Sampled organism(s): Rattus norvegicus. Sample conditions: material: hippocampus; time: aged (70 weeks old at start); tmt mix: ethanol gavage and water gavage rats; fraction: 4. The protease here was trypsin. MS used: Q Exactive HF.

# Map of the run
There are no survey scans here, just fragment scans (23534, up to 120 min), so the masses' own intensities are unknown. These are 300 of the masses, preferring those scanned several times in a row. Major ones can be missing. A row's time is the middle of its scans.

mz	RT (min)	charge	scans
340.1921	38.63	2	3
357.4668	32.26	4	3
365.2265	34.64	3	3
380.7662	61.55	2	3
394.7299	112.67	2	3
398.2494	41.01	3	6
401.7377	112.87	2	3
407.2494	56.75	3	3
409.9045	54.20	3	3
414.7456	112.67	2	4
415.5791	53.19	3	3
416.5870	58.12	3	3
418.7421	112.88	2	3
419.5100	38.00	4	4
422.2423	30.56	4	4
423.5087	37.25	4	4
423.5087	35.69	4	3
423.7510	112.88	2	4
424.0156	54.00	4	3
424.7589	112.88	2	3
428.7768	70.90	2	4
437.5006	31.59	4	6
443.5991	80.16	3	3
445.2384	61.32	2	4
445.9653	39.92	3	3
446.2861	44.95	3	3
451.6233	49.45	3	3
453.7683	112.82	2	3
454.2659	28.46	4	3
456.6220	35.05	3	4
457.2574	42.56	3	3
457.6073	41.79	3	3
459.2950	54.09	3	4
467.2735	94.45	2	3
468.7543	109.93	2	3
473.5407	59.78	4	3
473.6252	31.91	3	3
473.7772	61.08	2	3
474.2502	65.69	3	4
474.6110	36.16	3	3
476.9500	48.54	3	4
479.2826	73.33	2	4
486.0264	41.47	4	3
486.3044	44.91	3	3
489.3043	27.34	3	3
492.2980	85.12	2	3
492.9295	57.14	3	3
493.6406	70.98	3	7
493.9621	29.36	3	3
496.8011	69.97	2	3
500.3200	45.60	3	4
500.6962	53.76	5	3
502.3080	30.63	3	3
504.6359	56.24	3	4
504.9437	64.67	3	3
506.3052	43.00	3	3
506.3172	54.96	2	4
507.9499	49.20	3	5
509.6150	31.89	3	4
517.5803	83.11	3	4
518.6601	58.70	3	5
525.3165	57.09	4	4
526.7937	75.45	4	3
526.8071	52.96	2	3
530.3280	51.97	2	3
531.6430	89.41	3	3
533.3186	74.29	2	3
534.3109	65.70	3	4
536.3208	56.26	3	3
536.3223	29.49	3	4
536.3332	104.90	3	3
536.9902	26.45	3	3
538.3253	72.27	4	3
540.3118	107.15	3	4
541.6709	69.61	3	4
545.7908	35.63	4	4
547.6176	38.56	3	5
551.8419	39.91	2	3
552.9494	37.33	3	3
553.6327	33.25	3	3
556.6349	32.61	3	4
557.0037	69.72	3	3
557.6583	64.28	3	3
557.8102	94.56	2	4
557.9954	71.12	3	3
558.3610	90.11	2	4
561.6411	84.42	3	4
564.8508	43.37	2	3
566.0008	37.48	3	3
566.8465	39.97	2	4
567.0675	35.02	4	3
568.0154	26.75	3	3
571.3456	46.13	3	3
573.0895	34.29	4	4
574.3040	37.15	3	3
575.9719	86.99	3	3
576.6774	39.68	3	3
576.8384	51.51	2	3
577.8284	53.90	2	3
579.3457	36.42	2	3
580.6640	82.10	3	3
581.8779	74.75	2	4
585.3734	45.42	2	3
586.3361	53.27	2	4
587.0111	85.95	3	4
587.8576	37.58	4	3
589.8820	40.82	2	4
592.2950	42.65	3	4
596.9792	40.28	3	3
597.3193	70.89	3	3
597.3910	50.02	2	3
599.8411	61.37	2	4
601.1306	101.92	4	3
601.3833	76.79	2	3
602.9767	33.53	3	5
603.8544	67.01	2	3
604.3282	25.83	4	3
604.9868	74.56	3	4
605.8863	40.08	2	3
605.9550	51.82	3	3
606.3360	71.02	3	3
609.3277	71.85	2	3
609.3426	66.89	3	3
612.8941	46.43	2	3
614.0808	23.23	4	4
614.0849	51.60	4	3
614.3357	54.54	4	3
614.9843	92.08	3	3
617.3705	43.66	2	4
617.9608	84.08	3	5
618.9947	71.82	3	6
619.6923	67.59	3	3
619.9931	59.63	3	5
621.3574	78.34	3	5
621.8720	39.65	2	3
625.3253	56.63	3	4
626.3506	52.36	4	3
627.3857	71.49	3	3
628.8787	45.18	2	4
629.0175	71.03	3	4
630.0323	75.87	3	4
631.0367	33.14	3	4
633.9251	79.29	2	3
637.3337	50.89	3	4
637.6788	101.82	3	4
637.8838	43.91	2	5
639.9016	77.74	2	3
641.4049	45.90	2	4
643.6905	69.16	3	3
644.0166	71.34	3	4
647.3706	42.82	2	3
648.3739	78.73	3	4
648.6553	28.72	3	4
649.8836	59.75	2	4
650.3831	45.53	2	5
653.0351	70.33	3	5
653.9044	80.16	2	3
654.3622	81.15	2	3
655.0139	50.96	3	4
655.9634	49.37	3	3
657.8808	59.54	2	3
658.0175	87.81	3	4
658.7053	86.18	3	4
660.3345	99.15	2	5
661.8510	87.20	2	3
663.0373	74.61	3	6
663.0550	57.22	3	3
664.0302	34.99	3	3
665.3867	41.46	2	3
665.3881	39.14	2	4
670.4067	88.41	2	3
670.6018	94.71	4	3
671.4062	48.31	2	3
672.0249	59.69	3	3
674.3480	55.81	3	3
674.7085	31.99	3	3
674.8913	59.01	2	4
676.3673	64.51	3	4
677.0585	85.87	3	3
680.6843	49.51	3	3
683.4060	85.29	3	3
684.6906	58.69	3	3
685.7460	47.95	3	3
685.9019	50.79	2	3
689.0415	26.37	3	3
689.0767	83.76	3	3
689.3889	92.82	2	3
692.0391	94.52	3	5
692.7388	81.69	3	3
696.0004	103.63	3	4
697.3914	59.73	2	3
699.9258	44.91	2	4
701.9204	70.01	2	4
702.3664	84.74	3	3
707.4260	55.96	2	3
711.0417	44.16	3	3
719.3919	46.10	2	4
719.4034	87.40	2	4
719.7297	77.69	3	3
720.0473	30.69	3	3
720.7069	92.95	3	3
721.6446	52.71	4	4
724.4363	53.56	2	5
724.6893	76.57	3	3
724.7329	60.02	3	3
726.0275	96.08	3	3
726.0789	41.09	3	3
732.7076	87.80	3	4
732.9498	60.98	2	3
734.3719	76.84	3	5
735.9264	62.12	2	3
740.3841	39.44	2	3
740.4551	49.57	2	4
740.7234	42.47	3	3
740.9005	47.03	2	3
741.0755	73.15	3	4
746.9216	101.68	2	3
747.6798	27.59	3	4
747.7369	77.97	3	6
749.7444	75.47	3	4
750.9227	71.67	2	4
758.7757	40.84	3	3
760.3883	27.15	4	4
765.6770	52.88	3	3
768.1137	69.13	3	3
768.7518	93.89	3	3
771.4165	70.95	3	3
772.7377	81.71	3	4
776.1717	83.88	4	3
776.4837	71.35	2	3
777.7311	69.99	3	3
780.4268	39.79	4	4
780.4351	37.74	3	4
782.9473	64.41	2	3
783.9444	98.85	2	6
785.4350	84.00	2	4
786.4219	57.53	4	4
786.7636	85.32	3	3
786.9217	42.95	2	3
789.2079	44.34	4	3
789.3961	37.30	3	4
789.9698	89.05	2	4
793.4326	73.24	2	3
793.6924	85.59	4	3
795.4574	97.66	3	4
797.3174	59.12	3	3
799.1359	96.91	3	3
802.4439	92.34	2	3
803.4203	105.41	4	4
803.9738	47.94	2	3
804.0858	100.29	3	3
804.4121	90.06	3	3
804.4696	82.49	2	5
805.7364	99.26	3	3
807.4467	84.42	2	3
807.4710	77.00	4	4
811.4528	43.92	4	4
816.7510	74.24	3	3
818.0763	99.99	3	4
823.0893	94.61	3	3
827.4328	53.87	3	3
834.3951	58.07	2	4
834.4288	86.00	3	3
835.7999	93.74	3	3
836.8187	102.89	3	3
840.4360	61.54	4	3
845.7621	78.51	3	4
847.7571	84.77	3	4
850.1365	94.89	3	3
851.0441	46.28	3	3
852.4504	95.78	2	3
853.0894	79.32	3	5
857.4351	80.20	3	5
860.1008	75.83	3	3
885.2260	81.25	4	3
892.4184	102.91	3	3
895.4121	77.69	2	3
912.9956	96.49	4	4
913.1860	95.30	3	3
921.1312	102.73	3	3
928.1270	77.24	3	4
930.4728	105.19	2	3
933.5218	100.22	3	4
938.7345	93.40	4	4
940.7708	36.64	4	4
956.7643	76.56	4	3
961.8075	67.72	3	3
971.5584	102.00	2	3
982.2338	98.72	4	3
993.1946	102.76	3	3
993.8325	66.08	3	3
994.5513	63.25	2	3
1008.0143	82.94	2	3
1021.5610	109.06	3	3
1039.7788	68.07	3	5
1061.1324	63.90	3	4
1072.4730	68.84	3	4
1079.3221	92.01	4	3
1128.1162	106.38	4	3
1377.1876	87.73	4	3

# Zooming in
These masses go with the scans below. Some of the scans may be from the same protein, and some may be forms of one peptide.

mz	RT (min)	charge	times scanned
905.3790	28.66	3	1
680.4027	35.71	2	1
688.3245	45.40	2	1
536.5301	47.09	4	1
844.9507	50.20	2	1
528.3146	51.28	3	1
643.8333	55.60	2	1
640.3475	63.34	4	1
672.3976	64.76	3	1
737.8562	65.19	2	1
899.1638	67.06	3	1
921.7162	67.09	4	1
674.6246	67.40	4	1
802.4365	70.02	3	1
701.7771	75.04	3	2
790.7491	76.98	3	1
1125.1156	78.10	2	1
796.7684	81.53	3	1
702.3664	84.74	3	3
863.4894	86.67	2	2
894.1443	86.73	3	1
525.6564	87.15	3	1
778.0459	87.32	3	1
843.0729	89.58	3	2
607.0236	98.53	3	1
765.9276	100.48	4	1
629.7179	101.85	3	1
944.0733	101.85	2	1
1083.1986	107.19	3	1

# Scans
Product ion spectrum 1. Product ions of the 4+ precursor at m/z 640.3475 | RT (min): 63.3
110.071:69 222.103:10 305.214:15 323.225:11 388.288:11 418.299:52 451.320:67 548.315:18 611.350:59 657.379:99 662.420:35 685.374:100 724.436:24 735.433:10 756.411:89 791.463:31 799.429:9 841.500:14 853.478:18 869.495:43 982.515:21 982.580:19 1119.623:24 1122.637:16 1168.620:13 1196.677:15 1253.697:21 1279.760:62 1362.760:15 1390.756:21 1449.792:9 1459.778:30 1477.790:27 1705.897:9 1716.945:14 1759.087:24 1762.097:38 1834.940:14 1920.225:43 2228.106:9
Matched peaks: {"451.320": "y1", "611.350": "y2", "724.436": "y3", "853.478": "y4", "982.515": "y5", "1168.620": "y7", "548.315": "b2", "685.374": "b3", "756.411": "b4", "869.495": "b5", "982.580": "b6", "1196.677": "b8", "1253.697": "b9", "1390.756": "b10", "1477.790": "b11", "1705.897": "b13", "1834.940": "b14", "1459.778": "b11-H2O", "657.379": "a3", "841.500": "a5", "1362.760": "a10", "1449.792": "a11", "110.071": "imm(H)", "305.214": "intact tag"}
Best hit: [TMTpro]-GWHAIIVDGHSVEELC[Carbamidomethyl]K[TMTpro] (confidence 99%)
Protein: Transketolase (Tkt, P50137)

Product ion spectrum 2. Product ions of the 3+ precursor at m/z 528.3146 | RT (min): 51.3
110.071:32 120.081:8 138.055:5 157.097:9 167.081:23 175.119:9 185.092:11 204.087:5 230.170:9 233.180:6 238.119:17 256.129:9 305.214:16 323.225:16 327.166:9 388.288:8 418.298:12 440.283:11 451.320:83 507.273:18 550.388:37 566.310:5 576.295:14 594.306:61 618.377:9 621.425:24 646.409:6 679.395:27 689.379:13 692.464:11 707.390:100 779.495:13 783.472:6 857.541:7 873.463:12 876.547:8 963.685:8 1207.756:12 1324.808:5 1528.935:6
Matched peaks: {"451.320": "y1", "550.388": "y2", "621.425": "y3", "692.464": "y4", "779.495": "y5", "876.547": "y6", "507.273": "b2", "594.306": "b3", "707.390": "b4", "576.295": "b3-H2O", "689.379": "b4-H2O", "873.463": "b6-H2O", "566.310": "a3", "679.395": "a4", "157.097": "int. PS-CO", "167.081": "int. PS-H2O", "185.092": "int. PS", "238.119": "int. PSA-H2O", "256.129": "int. PSA", "327.166": "int. PSAA", "305.214": "intact tag"}
Best hit: [TMTpro]-SDSLPSAAVK[TMTpro] (confidence 99%)
Protein: Reticulon-3 (Rtn3, Q6RJR6)

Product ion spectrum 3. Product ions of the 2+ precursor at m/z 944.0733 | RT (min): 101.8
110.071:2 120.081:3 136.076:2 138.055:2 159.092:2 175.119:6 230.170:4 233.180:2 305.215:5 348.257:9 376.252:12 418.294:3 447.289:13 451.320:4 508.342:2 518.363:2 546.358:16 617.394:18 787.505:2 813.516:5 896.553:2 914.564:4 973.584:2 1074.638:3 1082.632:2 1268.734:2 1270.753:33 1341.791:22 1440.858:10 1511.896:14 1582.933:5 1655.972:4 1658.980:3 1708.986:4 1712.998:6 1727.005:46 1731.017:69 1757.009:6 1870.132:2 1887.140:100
Matched peaks: {"175.119": "y1", "787.505": "y7", "973.584": "y8", "1074.638": "y9", "1270.753": "y11", "1341.791": "y12", "1440.858": "y13", "1511.896": "y14", "376.252": "b1", "447.289": "b2", "546.358": "b3", "617.394": "b4", "813.516": "b6", "914.564": "b7", "896.553": "b7-H2O", "1082.632": "b8-H2O", "1268.734": "b10-H2O", "348.257": "a1", "518.363": "a3", "1887.140": "p", "159.092": "imm(W)", "305.215": "intact tag"}
Best hit: [TMTpro]-AAVAPVTWSVISLLR (confidence 99%)
Protein: Calcium homeostasis modulator protein 2 (Calhm2, Q5RJQ8)

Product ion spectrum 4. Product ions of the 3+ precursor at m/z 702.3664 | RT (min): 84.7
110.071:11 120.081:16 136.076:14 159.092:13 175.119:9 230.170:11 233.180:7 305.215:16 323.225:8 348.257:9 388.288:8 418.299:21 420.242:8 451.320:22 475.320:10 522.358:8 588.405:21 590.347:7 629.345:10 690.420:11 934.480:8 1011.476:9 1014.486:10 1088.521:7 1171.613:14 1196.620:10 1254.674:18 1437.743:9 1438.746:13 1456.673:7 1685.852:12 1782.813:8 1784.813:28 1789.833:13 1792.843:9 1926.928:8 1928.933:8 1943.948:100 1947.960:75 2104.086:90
Matched peaks: no assignments
Best hit: unknown

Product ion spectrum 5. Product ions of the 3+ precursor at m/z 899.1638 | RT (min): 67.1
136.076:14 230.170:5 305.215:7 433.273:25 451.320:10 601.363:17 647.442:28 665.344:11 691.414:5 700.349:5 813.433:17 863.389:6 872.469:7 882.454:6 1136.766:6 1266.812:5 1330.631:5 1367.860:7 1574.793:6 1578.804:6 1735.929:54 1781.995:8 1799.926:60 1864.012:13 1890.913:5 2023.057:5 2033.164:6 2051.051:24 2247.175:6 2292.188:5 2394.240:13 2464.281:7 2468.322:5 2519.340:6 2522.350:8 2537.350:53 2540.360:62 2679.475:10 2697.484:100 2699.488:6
Matched peaks: {"451.320": "y1", "647.442": "y3", "1136.766": "y5", "665.344": "b4", "305.215": "intact tag"}
Best hit: [TMTpro]-STGDWTETFTEGK[TMTpro]PVK[TMTpro] (confidence 90%)
Protein: Reticulon-3 (Rtn3, Q6RJR6)

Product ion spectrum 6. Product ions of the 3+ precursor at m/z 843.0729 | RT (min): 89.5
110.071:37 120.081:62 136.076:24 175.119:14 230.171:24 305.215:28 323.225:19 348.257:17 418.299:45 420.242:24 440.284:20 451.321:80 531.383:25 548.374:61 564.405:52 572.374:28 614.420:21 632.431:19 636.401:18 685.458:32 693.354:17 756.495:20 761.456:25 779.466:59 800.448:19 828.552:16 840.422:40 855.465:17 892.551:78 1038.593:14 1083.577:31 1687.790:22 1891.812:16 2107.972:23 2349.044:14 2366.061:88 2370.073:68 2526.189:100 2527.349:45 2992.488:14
Matched peaks: {"451.321": "y1", "636.401": "y4", "1687.790": "y13", "2107.972": "y16", "420.242": "b1", "693.354": "b3", "840.422": "b4", "1891.812": "b13", "120.081": "imm(F)", "136.076": "imm(Y)", "305.215": "intact tag"}
Best hit: [TMTpro]-DWSFPYEFSYGADGGAK[TMTpro] with a sodium ion in place of a proton (+21.982 Da); the site is not settled (confidence 40%)
Protein: Atlastin-1 (Atl1, Q6PST4), if the peptide is right

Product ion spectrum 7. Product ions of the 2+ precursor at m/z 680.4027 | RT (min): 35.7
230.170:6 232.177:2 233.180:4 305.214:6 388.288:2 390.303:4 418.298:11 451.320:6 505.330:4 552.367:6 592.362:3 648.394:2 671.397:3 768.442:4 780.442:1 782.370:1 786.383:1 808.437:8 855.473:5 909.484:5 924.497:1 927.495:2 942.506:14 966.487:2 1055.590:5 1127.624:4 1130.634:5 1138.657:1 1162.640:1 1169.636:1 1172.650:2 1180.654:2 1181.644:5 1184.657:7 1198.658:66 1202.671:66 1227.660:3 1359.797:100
Matched peaks: {"451.320": "y1", "552.367": "y2", "768.442": "y4", "855.473": "y5", "942.506": "y6", "418.298": "b1", "505.330": "b2", "592.362": "b3", "808.437": "b5", "909.484": "b6", "924.497": "y6-H2O", "390.303": "a1", "780.442": "a5", "671.397": "p-H2O(2+)", "1359.797": "p", "305.214": "intact tag"}
Best hit: [TMTpro]-LSSSETK[TMTpro] (confidence 80%)
Protein: Reticulon-3 (Rtn3, Q6RJR6) (or a close relative), if the peptide is right

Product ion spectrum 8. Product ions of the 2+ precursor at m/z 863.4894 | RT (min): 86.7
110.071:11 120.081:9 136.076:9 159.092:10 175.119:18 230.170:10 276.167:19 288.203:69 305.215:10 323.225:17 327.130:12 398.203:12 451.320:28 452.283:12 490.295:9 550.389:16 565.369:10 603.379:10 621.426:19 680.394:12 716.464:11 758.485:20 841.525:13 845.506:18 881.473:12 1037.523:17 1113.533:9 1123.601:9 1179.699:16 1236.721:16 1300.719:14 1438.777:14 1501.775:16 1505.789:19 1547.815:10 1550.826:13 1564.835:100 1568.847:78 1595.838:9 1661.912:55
Matched peaks: {"175.119": "y1", "288.203": "y2", "881.473": "y7", "1123.601": "y9", "490.295": "b2", "603.379": "b3", "716.464": "b4", "845.506": "b5", "1438.777": "b10", "136.076": "imm(Y)", "305.215": "intact tag"}
Best hit: [TMTpro]-GQLLEYTLTDLR (confidence 99%)
Protein: MAM domain-containing glycosylphosphatidylinositol anchor protein 1 (Mdga1, P85171)

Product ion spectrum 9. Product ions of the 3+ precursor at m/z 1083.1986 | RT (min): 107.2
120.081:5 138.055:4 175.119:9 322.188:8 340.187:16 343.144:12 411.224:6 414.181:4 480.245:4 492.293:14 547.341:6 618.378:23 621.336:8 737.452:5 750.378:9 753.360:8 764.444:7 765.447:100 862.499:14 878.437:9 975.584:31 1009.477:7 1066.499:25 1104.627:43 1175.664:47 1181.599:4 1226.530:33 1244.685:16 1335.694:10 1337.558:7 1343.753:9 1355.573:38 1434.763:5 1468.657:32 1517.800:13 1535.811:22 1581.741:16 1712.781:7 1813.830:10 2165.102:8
Matched peaks: {"175.119": "y1", "322.188": "y2", "492.293": "y4", "621.336": "y5", "750.378": "y6", "878.437": "y7", "1009.477": "y8", "1066.499": "y9", "1226.530": "y10", "1355.573": "y11", "1468.657": "y12", "1581.741": "y13", "1712.781": "y14", "1813.830": "y15", "547.341": "b2", "618.378": "b3", "765.447": "b4", "862.499": "b5", "975.584": "b6", "1104.627": "b7", "1175.664": "b8", "1335.694": "b9", "1434.763": "b10", "1535.811": "b11", "1337.558": "y11-H2O", "1517.800": "b11-H2O", "737.452": "a4", "340.187": "int. PIE", "411.224": "int. PIEA", "120.081": "imm(F)"}
Best hit: [TMTpro]-EIAFPIEAC[Carbamidomethyl]VTMLLEC[Carbamidomethyl]GMQEEGLFR (confidence 99%)
Protein: Rho GTPase-activating protein 44 (Arhgap44, F1LQX4)

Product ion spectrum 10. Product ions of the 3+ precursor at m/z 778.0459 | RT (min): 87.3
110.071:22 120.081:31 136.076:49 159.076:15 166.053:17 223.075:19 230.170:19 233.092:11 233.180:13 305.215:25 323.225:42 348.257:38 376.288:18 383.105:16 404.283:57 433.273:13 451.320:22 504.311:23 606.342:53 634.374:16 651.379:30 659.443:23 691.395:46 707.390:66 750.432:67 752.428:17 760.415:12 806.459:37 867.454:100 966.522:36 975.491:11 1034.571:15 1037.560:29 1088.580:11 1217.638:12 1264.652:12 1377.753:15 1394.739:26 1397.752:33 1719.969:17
Matched peaks: {"166.053": "y1", "223.075": "y2", "383.105": "y3", "433.273": "b1", "504.311": "b2", "651.379": "b3", "752.428": "b4", "867.454": "b5", "966.522": "b6", "1037.560": "b7", "159.076": "y2-CH4SO", "1264.652": "b10-H2O", "120.081": "imm(F)", "305.215": "intact tag"}
Best hit: [TMTpro]-QAFTDVATGSLGQGLGAAC[Carbamidomethyl]GM[Oxidation] (confidence 99%)
Protein: Transketolase (Tkt, P50137)

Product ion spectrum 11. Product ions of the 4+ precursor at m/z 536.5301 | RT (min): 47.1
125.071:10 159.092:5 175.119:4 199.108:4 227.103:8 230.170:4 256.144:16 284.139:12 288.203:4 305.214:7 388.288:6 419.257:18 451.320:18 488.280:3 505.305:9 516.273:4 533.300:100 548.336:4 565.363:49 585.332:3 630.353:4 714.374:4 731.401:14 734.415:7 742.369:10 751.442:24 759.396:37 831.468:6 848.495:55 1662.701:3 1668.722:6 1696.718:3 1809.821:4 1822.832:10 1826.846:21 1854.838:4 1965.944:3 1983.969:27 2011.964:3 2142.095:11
Matched peaks: no assignments
Best hit: unidentified

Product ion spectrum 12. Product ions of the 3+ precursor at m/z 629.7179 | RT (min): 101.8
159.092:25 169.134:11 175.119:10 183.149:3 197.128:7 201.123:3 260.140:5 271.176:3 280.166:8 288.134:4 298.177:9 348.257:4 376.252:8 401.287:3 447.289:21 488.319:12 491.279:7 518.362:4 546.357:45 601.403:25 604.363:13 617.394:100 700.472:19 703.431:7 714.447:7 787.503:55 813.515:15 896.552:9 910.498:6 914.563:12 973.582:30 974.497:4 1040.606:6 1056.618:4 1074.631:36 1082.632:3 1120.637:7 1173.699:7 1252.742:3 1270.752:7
The same neutral mass as scan 3, in a different charge state and at about the same time. The peaks in common include scan 3's b4, b6, b7, y1, y7, y8, y9 and y11.
Matched peaks: {"175.119": "y1", "401.287": "y3", "488.319": "y4", "601.403": "y5", "700.472": "y6", "787.503": "y7", "973.582": "y8", "1074.631": "y9", "1173.699": "y10", "1270.752": "y11", "376.252": "b1", "447.289": "b2", "546.357": "b3", "617.394": "b4", "714.447": "b5", "813.515": "b6", "914.563": "b7", "271.176": "y2-NH3", "1056.618": "y9-H2O", "1252.742": "y11-H2O", "896.552": "b7-H2O", "1082.632": "b8-H2O", "348.257": "a1", "518.362": "a3", "169.134": "int. PV-CO", "197.128": "int. PV", "201.123": "int. VT", "260.140": "int. TW-CO", "280.166": "int. PVT-H2O", "288.134": "int. TW", "298.177": "int. PVT", "159.092": "imm(W)"}
Best hit: [TMTpro]-AAVAPVTWSVISLLR (confidence 99%)
Protein: Calcium homeostasis modulator protein 2 (Calhm2, Q5RJQ8)

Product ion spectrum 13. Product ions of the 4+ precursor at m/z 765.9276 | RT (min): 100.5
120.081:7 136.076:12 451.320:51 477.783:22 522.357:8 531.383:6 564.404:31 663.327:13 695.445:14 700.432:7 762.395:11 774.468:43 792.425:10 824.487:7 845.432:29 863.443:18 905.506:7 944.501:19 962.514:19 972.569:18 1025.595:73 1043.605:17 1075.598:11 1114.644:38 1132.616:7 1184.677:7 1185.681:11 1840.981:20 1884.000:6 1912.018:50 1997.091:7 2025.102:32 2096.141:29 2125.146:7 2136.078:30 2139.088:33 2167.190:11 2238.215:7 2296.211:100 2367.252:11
Matched peaks: {"451.320": "y1", "564.404": "y2", "695.445": "y3", "824.487": "y4", "663.327": "b3", "762.395": "b4", "863.443": "b5", "962.514": "b6", "1075.598": "b7", "1132.616": "b8", "845.432": "b5-H2O", "944.501": "b6-H2O"}
Best hit: [TMTpro]-DDQVTVIGAGVTLHEALAAAEMLK[TMTpro] (confidence 90%)
Protein: Transketolase (Tkt, P50137)

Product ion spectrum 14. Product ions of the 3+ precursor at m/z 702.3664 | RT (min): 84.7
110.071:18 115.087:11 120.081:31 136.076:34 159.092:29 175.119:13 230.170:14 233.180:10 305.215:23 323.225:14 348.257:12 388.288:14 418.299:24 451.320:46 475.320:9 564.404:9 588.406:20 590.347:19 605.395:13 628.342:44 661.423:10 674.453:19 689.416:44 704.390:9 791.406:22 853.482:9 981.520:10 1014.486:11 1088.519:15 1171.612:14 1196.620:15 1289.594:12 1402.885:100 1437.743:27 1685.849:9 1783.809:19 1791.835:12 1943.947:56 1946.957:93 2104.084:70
Matched peaks: {"451.320": "y1", "1685.849": "y12", "120.081": "imm(F)", "136.076": "imm(Y)", "305.215": "intact tag"}
Best hit: [TMTpro]-DQLSADMYSFVAK[TMTpro] plus a sodium ion in place of a proton (+21.982 Da), site not determined (confidence 25%); or [TMTpro]-IVALDRDFHVHC[Carbamidomethyl]YR (confidence 5%)
The fragments do not clearly separate these candidates.
Protein: Rho GTPase-activating protein 44 (Arhgap44, F1LQX4), if the peptide is right

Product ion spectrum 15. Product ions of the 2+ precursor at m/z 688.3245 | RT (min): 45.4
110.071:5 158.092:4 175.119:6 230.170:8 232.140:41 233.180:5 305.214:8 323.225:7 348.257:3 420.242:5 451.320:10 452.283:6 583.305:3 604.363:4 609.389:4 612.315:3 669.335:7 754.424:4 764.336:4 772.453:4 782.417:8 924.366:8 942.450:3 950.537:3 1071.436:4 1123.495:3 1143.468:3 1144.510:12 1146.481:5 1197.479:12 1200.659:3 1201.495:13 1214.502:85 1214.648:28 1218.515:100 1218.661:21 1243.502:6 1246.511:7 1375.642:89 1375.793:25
Matched peaks: {"175.119": "y1", "232.140": "y2", "764.336": "y7", "924.366": "y8", "452.283": "b1", "612.315": "b2", "669.335": "b3", "782.417": "b4", "942.450": "b5", "1144.510": "b7", "158.092": "y1-NH3", "754.424": "a4", "1375.642": "p", "305.214": "intact tag"}
Best hit: [TMTpro]-FC[Carbamidomethyl]GIC[Carbamidomethyl]SDGR (confidence 99%)
Protein: CCN family member 3 (Ccn3, Q9QZQ5)

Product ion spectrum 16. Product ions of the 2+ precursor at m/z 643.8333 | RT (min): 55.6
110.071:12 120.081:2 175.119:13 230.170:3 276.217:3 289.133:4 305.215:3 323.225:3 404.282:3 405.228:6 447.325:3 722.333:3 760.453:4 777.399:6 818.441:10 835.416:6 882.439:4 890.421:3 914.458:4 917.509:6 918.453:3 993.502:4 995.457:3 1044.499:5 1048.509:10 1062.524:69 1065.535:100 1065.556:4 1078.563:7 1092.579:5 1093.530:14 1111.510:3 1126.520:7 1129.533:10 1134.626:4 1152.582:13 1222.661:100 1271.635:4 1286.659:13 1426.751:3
Matched peaks: {"175.119": "y1", "405.228": "y3", "722.333": "y6", "835.416": "y7", "882.439": "b5", "289.133": "y2-NH3", "818.441": "b5-CH4SO", "917.509": "b6-CH4SO", "1286.659": "p", "305.215": "intact tag"}
Best hit: [TMTpro]-M[Oxidation]LMGEVMR (confidence 90%)
Protein: V-type proton ATPase subunit D (Atp6v1d, A0A8I6A161)

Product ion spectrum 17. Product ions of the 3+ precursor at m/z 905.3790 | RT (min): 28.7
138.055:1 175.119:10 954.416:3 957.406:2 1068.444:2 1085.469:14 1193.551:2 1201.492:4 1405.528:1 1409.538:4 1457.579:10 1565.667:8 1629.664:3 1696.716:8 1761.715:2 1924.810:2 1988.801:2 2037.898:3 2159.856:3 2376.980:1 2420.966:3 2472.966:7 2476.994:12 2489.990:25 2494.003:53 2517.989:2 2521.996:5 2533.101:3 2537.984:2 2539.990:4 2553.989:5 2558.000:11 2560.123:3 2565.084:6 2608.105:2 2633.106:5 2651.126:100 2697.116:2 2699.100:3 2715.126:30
Matched peaks: {"175.119": "y1", "957.406": "y8", "1085.469": "y9", "1457.579": "y12", "954.416": "b6", "1629.664": "b11", "1988.801": "b15", "1068.444": "y9-NH3", "1696.716": "y14-CH4SO", "2159.856": "y18-CH4SO", "1193.551": "b8-CH4SO", "1565.667": "b11-CH4SO", "1924.810": "b15-CH4SO", "2037.898": "b16-CH4SO", "2521.996": "b19-H2O"}
Best hit: [TMTpro]-GESC[Carbamidomethyl]SEM[Oxidation]RPC[Carbamidomethyl]DQSSGLYC[Carbamidomethyl]DR (confidence 90%)
Protein: CCN family member 3 (Ccn3, Q9QZQ5)

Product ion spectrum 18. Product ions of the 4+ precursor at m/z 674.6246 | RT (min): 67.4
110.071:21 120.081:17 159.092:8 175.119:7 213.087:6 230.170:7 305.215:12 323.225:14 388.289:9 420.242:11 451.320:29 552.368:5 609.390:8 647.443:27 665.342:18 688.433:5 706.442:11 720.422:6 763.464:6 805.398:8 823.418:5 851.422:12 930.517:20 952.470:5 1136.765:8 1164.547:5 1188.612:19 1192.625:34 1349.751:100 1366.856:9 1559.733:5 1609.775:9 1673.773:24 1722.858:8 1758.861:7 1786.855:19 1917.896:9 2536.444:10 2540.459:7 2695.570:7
The same neutral mass as scan 5, at another charge and at about the same time. The peaks in common include that scan's b4, y1, y3 and y5.
Matched peaks: {"451.320": "y1", "647.443": "y3", "1136.765": "y5", "1366.856": "y7", "665.342": "b4", "851.422": "b5", "952.470": "b6", "1559.733": "b11", "1164.547": "b8-H2O", "720.422": "int. TEGK[TMTpro]", "120.081": "imm(F)", "159.092": "imm(W)", "305.215": "intact tag"}
Best hit: [TMTpro]-STGDWTETFTEGK[TMTpro]PVK[TMTpro] (confidence 90%)
Protein: Reticulon-3 (Rtn3, Q6RJR6)

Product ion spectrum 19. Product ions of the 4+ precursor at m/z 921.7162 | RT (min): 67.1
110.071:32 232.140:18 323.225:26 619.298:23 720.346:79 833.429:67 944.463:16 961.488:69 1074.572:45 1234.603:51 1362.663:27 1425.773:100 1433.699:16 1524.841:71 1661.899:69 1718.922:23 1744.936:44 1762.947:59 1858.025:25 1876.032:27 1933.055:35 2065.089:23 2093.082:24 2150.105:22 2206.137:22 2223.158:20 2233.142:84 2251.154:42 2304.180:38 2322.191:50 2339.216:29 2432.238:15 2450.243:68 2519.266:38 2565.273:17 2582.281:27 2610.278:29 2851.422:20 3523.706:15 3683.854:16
Matched peaks: no assignments
Best hit: unidentified

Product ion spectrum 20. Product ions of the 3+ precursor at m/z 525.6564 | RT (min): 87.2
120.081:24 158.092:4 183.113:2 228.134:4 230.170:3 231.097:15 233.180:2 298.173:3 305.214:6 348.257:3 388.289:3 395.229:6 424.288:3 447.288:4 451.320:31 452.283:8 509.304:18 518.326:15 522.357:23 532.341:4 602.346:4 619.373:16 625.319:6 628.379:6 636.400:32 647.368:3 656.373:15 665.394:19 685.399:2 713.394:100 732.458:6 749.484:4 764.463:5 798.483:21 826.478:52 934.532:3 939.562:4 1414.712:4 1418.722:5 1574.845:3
Matched peaks: {"451.320": "y1", "522.357": "y2", "636.400": "y3", "749.484": "y4", "452.283": "b1", "509.304": "b2", "656.373": "b3", "713.394": "b4", "826.478": "b5", "939.562": "b6", "619.373": "y3-NH3", "732.458": "y4-NH3", "424.288": "a1", "628.379": "a3", "685.399": "a4", "798.483": "a5", "228.134": "int. LN", "120.081": "imm(F)", "305.214": "intact tag"}
Best hit: [TMTpro]-FGFGLLNAK[TMTpro] (confidence 99%)
Protein: Neuroendocrine convertase 1 (Pcsk1, P28840)

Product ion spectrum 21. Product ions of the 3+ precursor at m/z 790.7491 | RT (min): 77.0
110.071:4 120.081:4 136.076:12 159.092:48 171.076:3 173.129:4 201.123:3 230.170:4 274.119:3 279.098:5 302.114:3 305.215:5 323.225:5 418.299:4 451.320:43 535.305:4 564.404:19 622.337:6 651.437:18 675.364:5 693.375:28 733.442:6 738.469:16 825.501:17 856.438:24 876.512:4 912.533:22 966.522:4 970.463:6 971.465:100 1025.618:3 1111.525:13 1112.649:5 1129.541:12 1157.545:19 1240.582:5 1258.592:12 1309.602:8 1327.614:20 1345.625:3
Matched peaks: {"451.320": "y1", "564.404": "y2", "651.437": "y3", "738.469": "y4", "825.501": "y5", "912.533": "y6", "1025.618": "y7", "1112.649": "y8", "535.305": "b2", "622.337": "b3", "693.375": "b4", "856.438": "b5", "971.465": "b6", "1157.545": "b7", "1258.592": "b8", "1345.625": "b9", "675.364": "b4-H2O", "1240.582": "b8-H2O", "1327.614": "b9-H2O", "173.129": "int. SL-CO", "201.123": "int. SL", "274.119": "int. DW-CO", "279.098": "int. YD", "302.114": "int. DW", "136.076": "imm(Y)", "159.092": "imm(W)", "305.215": "intact tag"}
Best hit: [TMTpro]-TESAYDWTSLSSSSIK[TMTpro] (confidence 99%)
Protein: Ras association (RalGDS/AF-6) and pleckstrin homology domains 1 (Raph1, A0A8I6A272)

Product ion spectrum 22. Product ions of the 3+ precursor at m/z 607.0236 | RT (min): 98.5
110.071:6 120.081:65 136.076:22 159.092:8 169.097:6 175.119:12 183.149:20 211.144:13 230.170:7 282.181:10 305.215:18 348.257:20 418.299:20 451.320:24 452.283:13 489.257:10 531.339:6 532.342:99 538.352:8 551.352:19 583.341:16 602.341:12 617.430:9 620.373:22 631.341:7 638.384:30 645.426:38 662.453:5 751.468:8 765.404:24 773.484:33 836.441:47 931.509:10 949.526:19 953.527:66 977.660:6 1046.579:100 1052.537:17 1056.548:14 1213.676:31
Matched peaks: {"175.119": "y1", "489.257": "y3", "602.341": "y4", "765.404": "y5", "836.441": "y6", "949.526": "y7", "1046.579": "y8", "418.299": "b1", "532.342": "b2", "645.426": "b3", "773.484": "b4", "617.430": "a3", "183.149": "int. PL-CO", "211.144": "int. PL", "282.181": "int. PLA", "136.076": "imm(Y)", "159.092": "imm(W)", "305.215": "intact tag"}
Best hit: [TMTpro]-LNLQPLAYLWQR (confidence 99%)
Protein: Diphthine--ammonia ligase (Dph6, Q5M9F5)

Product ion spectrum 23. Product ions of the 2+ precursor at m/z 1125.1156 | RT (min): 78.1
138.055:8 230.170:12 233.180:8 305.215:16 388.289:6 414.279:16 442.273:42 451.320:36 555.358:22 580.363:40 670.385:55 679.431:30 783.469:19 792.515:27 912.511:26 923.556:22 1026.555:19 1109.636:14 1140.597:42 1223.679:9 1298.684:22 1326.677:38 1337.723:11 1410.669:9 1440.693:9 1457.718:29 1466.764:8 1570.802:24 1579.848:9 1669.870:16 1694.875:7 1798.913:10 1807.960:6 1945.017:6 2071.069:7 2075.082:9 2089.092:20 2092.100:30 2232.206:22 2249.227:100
Matched peaks: {"451.320": "y1", "580.363": "y2", "679.431": "y3", "792.515": "y4", "923.556": "y5", "1109.636": "y6", "1223.679": "y7", "1337.723": "y8", "1466.764": "y9", "1579.848": "y10", "1694.875": "y11", "1807.960": "y12", "442.273": "b1", "555.358": "b2", "670.385": "b3", "783.469": "b4", "912.511": "b5", "1026.555": "b6", "1140.597": "b7", "1326.677": "b8", "1457.718": "b9", "1570.802": "b10", "1669.870": "b11", "1798.913": "b12", "1440.693": "b9-NH3", "414.279": "a1", "1298.684": "a8", "2249.227": "p", "305.215": "intact tag"}
Best hit: [TMTpro]-HLDLENNWMLVEK[TMTpro] (confidence 99%)
Protein: Adenosine kinase (Adk, Q64640)

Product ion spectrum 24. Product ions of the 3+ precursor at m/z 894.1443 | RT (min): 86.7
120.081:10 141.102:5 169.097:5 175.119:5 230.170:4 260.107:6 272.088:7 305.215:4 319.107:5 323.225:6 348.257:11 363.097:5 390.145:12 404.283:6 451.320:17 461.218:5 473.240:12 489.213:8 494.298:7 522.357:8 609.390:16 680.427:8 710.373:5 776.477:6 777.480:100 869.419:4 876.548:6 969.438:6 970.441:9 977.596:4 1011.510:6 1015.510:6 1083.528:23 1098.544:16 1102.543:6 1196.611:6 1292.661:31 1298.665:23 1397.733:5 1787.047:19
Matched peaks: {"451.320": "y1", "522.357": "y2", "609.390": "y3", "680.427": "y4", "777.480": "y5", "876.548": "y6", "977.596": "y7", "260.107": "b2", "489.213": "b5", "869.419": "b9", "461.218": "a5", "141.102": "int. AP-CO", "169.097": "int. AP", "319.107": "int. C[Carbamidomethyl]SA", "390.145": "int. C[Carbamidomethyl]SAA", "494.298": "int. PPSVL", "120.081": "imm(F)", "305.215": "intact tag"}
Best hit: VC[Carbamidomethyl]SAAPPSVLSETGFSLTVPASAK[TMTpro] (confidence 90%)
Protein: Reticulon-3 (Rtn3, Q6RJR6)

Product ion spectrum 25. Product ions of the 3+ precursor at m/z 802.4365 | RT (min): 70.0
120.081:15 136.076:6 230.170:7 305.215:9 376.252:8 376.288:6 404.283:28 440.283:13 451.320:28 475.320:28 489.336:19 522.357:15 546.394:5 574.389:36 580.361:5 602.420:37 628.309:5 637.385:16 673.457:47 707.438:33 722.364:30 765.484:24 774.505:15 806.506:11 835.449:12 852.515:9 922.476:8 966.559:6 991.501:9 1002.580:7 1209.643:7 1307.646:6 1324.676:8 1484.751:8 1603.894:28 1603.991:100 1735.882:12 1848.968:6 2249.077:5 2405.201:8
Matched peaks: {"451.320": "y1", "522.357": "y2", "707.438": "y4", "806.506": "y5", "376.252": "b1", "489.336": "b2", "602.420": "b3", "765.484": "b4", "852.515": "b5", "966.559": "b6", "1209.643": "b8", "1324.676": "b9", "1307.646": "b9-NH3", "120.081": "imm(F)", "136.076": "imm(Y)", "305.215": "intact tag"}
Best hit: [TMTpro]-AIIYSNNEDFQVGQAK[TMTpro] (confidence 99%)
Protein: Transketolase (Tkt, P50137)

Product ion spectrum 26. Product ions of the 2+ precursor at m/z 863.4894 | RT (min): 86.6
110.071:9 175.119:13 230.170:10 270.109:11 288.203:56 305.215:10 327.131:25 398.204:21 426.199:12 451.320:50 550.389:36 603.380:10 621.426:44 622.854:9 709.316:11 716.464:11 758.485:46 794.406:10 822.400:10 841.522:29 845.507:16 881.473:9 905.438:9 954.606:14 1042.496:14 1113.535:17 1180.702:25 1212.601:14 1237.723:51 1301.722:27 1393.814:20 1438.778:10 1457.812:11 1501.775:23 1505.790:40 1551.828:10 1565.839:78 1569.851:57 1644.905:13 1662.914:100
The same precursor as scan 8 and at about the same time. Recurring here: that scan's b3, b4, b5, b10, y1, y2 and y7.
Matched peaks: {"175.119": "y1", "288.203": "y2", "881.473": "y7", "603.380": "b3", "716.464": "b4", "845.507": "b5", "1438.778": "b10", "305.215": "intact tag"}
Best hit: [TMTpro]-GQLLEYTLTDLR (confidence 90%)
Protein: MAM domain-containing glycosylphosphatidylinositol anchor protein 1 (Mdga1, P85171)

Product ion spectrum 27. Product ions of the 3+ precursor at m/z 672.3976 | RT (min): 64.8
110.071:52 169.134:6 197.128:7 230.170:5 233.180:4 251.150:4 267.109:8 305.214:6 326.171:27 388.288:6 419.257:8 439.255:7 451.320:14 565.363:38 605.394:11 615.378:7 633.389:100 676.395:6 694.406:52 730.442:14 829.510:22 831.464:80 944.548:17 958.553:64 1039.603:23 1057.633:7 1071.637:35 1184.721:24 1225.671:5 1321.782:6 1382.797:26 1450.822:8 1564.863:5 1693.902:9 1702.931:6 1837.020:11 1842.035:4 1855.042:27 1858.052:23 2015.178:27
Matched peaks: {"451.320": "y1", "565.363": "y2", "694.406": "y3", "831.464": "y4", "944.548": "y5", "1057.633": "y6", "1382.797": "y9", "419.257": "b1", "633.389": "b3", "730.442": "b4", "829.510": "b5", "958.553": "b6", "1071.637": "b7", "1184.721": "b8", "1321.782": "b9", "1450.822": "b10", "1564.863": "b11", "676.395": "y3-H2O", "615.378": "b3-H2O", "605.394": "a3", "2015.178": "p", "169.134": "int. PV-CO", "197.128": "int. PV", "251.150": "int. LH", "267.109": "int. HE", "326.171": "int. PVE", "439.255": "int. LPVE", "110.071": "imm(H)", "305.214": "intact tag"}
Best hit: [TMTpro]-NTLPVELLHENK[TMTpro] (confidence 99%)
Protein: Reticulon-3 (Rtn3, Q6RJR6)

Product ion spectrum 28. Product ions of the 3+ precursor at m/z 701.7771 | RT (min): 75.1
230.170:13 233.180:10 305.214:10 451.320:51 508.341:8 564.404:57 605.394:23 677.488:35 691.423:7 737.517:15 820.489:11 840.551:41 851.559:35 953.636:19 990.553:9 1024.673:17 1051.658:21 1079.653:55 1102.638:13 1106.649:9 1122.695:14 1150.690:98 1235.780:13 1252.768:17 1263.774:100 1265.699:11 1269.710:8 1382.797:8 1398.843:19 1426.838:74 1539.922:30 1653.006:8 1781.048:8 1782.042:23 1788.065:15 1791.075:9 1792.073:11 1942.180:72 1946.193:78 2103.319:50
Matched peaks: {"451.320": "y1", "564.404": "y2", "677.488": "y3", "840.551": "y4", "953.636": "y5", "1024.673": "y6", "1252.768": "y8", "737.517": "b1", "851.559": "b2", "1079.653": "b4", "1150.690": "b5", "1263.774": "b6", "1426.838": "b7", "1539.922": "b8", "1653.006": "b9", "1051.658": "a4", "1122.695": "a5", "1235.780": "a6", "1398.843": "a7", "2103.319": "p", "305.214": "intact tag"}
Best hit: [TMTpro]-K[TMTpro]NPMALYILK[TMTpro] (confidence 99%)
Protein: Hepatic and glial cell adhesion molecule (Hepacam, A0A8I6B3X3)

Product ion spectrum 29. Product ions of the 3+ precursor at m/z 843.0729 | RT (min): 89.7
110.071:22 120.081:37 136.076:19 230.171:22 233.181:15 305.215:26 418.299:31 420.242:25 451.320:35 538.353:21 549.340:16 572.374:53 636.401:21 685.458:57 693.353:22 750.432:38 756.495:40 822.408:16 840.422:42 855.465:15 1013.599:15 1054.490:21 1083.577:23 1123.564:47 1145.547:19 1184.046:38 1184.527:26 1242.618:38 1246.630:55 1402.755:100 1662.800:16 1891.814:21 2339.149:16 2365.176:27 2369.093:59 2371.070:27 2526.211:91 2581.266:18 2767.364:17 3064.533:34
Matched peaks: {"451.320": "y1", "636.401": "y4", "1054.490": "y16(2+)", "420.242": "b1", "693.353": "b3", "840.422": "b4", "1891.814": "b13", "822.408": "b4-H2O", "120.081": "imm(F)", "136.076": "imm(Y)", "305.215": "intact tag"}
Best hit: [TMTpro]-DWSFPYEFSYGADGGAK[TMTpro], carrying a sodium ion in place of a proton (+21.982 Da) at an undetermined site (confidence 40%)
Protein: Atlastin-1 (Atl1, Q6PST4), if the peptide is right

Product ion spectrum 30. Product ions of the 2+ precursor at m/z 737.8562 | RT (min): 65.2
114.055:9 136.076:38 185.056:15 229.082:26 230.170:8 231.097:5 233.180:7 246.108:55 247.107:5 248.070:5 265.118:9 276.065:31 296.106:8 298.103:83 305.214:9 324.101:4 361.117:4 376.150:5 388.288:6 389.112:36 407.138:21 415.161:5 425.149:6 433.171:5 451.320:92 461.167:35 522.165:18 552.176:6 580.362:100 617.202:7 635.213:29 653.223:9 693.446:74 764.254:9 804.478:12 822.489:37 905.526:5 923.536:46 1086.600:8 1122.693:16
Matched peaks: {"451.320": "y1", "580.362": "y2", "693.446": "y3", "822.489": "y4", "923.536": "y5", "1086.600": "y6", "114.055": "b1", "229.082": "b2", "389.112": "b3", "552.176": "b4", "653.223": "b5", "804.478": "y4-H2O", "905.526": "y5-H2O", "635.213": "b5-H2O", "764.254": "b6-H2O", "361.117": "a3", "231.097": "int. TE", "247.107": "int. YT-H2O", "248.070": "int. DC[Carbamidomethyl]-CO", "265.118": "int. YT", "276.065": "int. DC[Carbamidomethyl]", "296.106": "int. C[Carbamidomethyl]Y-CO", "324.101": "int. C[Carbamidomethyl]Y", "407.138": "int. C[Carbamidomethyl]YT-H2O", "425.149": "int. C[Carbamidomethyl]YT", "136.076": "imm(Y)", "305.214": "intact tag"}
Best hit: [Acetyl]-ADC[Carbamidomethyl]YTELEK[TMTpro] (confidence 99%)
Protein: Protein S100-A16 (S100a16, A6J6N9)

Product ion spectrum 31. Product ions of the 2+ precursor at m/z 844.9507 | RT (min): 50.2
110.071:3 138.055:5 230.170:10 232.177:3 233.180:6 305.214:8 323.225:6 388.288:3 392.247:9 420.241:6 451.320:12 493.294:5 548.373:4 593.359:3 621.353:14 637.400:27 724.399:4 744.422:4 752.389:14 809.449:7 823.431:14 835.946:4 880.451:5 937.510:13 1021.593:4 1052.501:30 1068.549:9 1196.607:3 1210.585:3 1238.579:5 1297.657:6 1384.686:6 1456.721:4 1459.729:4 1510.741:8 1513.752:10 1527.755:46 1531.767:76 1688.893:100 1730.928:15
Matched peaks: {"451.320": "y1", "637.400": "y2", "809.449": "y4", "937.510": "y6", "1068.549": "y7", "1196.607": "y8", "1297.657": "y9", "392.247": "b1", "493.294": "b2", "621.353": "b3", "752.389": "b4", "823.431": "b5", "880.451": "b6", "1052.501": "b8", "1238.579": "b9", "593.359": "a3", "724.399": "a4", "1210.585": "a9", "835.946": "p-H2O(2+)", "1688.893": "p", "305.214": "intact tag"}
Best hit: [TMTpro]-STQMAGGDWK[TMTpro] (confidence 99%)
Protein: Protein phosphatase 1, regulatory subunit 13B (Ppp1r13b, A0ABK0LM46)

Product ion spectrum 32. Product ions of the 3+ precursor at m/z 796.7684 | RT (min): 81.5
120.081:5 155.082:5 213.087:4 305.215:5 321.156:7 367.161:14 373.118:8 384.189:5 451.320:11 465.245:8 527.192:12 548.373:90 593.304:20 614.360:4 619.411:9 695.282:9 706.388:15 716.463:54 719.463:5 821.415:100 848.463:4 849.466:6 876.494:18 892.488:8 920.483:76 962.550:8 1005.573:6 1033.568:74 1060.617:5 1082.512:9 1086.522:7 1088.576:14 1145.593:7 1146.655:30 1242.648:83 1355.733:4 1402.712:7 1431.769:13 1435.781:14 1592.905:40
Matched peaks: {"451.320": "y1", "548.373": "y2", "619.411": "y3", "716.463": "y4", "876.494": "y5", "1088.576": "y7", "1145.593": "y8", "1242.648": "y9", "1355.733": "y10", "465.245": "b1", "593.304": "b2", "706.388": "b3", "821.415": "b4", "920.483": "b5", "1033.568": "b6", "1146.655": "b7", "892.488": "a5", "1005.573": "a6", "155.082": "int. PG", "213.087": "int. PD", "367.161": "int. PGPD", "373.118": "int. PDC[Carbamidomethyl]", "527.192": "int. PGPDC[Carbamidomethyl]", "305.215": "intact tag"}
Best hit: [TMTpro]-C[Carbamidomethyl]QLDVLLPGPDC[Carbamidomethyl]PAPK[TMTpro] (confidence 99%)
Protein: CCN family member 3 (Ccn3, Q9QZQ5)

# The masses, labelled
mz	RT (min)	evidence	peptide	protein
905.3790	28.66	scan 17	[TMTpro]-GESC[Carbamidomethyl]SEM[Oxidation]RPC[Carbamidomethyl]DQSSGLYC[Carbamidomethyl]DR	Ccn3
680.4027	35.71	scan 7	[TMTpro]-LSSSETK[TMTpro] (uncertain)	Rtn3 (or a close relative), if the peptide is right
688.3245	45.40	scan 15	[TMTpro]-FC[Carbamidomethyl]GIC[Carbamidomethyl]SDGR	Ccn3
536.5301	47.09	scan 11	unknown	-
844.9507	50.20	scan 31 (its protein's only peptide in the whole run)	[TMTpro]-STQMAGGDWK[TMTpro]	Ppp1r13b (rests on one peptide)
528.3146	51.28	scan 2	[TMTpro]-SDSLPSAAVK[TMTpro]	Rtn3
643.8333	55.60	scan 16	[TMTpro]-M[Oxidation]LMGEVMR	Atp6v1d
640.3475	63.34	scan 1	[TMTpro]-GWHAIIVDGHSVEELC[Carbamidomethyl]K[TMTpro]	Tkt
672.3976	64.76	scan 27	[TMTpro]-NTLPVELLHENK[TMTpro]	Rtn3
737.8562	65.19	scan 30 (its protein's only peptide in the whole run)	[Acetyl]-ADC[Carbamidomethyl]YTELEK[TMTpro]	S100a16 (rests on one peptide)
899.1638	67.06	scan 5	[TMTpro]-STGDWTETFTEGK[TMTpro]PVK[TMTpro]	Rtn3
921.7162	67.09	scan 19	unknown	-
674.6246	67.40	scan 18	[TMTpro]-STGDWTETFTEGK[TMTpro]PVK[TMTpro]	Rtn3
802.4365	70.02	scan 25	[TMTpro]-AIIYSNNEDFQVGQAK[TMTpro]	Tkt
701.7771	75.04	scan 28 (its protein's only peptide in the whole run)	[TMTpro]-K[TMTpro]NPMALYILK[TMTpro]	Hepacam (rests on one peptide)
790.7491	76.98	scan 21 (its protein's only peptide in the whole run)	[TMTpro]-TESAYDWTSLSSSSIK[TMTpro]	Raph1 (rests on one peptide)
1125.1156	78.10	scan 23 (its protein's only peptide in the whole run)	[TMTpro]-HLDLENNWMLVEK[TMTpro]	Adk (rests on one peptide)
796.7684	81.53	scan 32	[TMTpro]-C[Carbamidomethyl]QLDVLLPGPDC[Carbamidomethyl]PAPK[TMTpro]	Ccn3
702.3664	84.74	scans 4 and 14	[TMTpro]-DQLSADMYSFVAK[TMTpro], carrying a sodium ion in place of a proton (+21.982 Da) at an undetermined site (only a guess)	Arhgap44, if the peptide is right
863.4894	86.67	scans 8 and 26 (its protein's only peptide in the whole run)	[TMTpro]-GQLLEYTLTDLR	Mdga1 (rests on one peptide)
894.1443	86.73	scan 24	VC[Carbamidomethyl]SAAPPSVLSETGFSLTVPASAK[TMTpro]	Rtn3
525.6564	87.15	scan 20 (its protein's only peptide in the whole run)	[TMTpro]-FGFGLLNAK[TMTpro]	Pcsk1 (rests on one peptide)
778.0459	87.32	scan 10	[TMTpro]-QAFTDVATGSLGQGLGAAC[Carbamidomethyl]GM[Oxidation]	Tkt
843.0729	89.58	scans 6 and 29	[TMTpro]-DWSFPYEFSYGADGGAK[TMTpro] with a sodium ion in place of a proton (+21.982 Da); the site is not settled (only a guess)	Atl1, if the peptide is right
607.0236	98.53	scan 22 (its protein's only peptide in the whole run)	[TMTpro]-LNLQPLAYLWQR	Dph6 (rests on one peptide)
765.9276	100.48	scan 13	[TMTpro]-DDQVTVIGAGVTLHEALAAAEMLK[TMTpro]	Tkt
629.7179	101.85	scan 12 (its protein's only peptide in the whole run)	[TMTpro]-AAVAPVTWSVISLLR	Calhm2 (rests on one peptide)
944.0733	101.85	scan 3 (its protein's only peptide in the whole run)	[TMTpro]-AAVAPVTWSVISLLR	Calhm2 (rests on one peptide)
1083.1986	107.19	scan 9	[TMTpro]-EIAFPIEAC[Carbamidomethyl]VTMLLEC[Carbamidomethyl]GMQEEGLFR	Arhgap44

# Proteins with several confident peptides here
- Scans 1, 10, 13 and 25: 4 peptides of Transketolase (Tkt, P50137). These scans cover residues 115-135, 210-226, 478-493 and 500-523 of its 623 residues.
- Scans 2, 5, 18, 24 and 27: 4 peptides of Reticulon-3 (Rtn3, Q6RJR6). These scans cover residues 366-381, 462-471, 537-560 and 613-624 of its 940 residues. Scan 7 may belong here too.
- Scans 15, 17 and 32: 3 peptides of CCN family member 3 (Ccn3, Q9QZQ5). These scans cover residues 66-85, 138-153 and 285-293 of its 351 residues.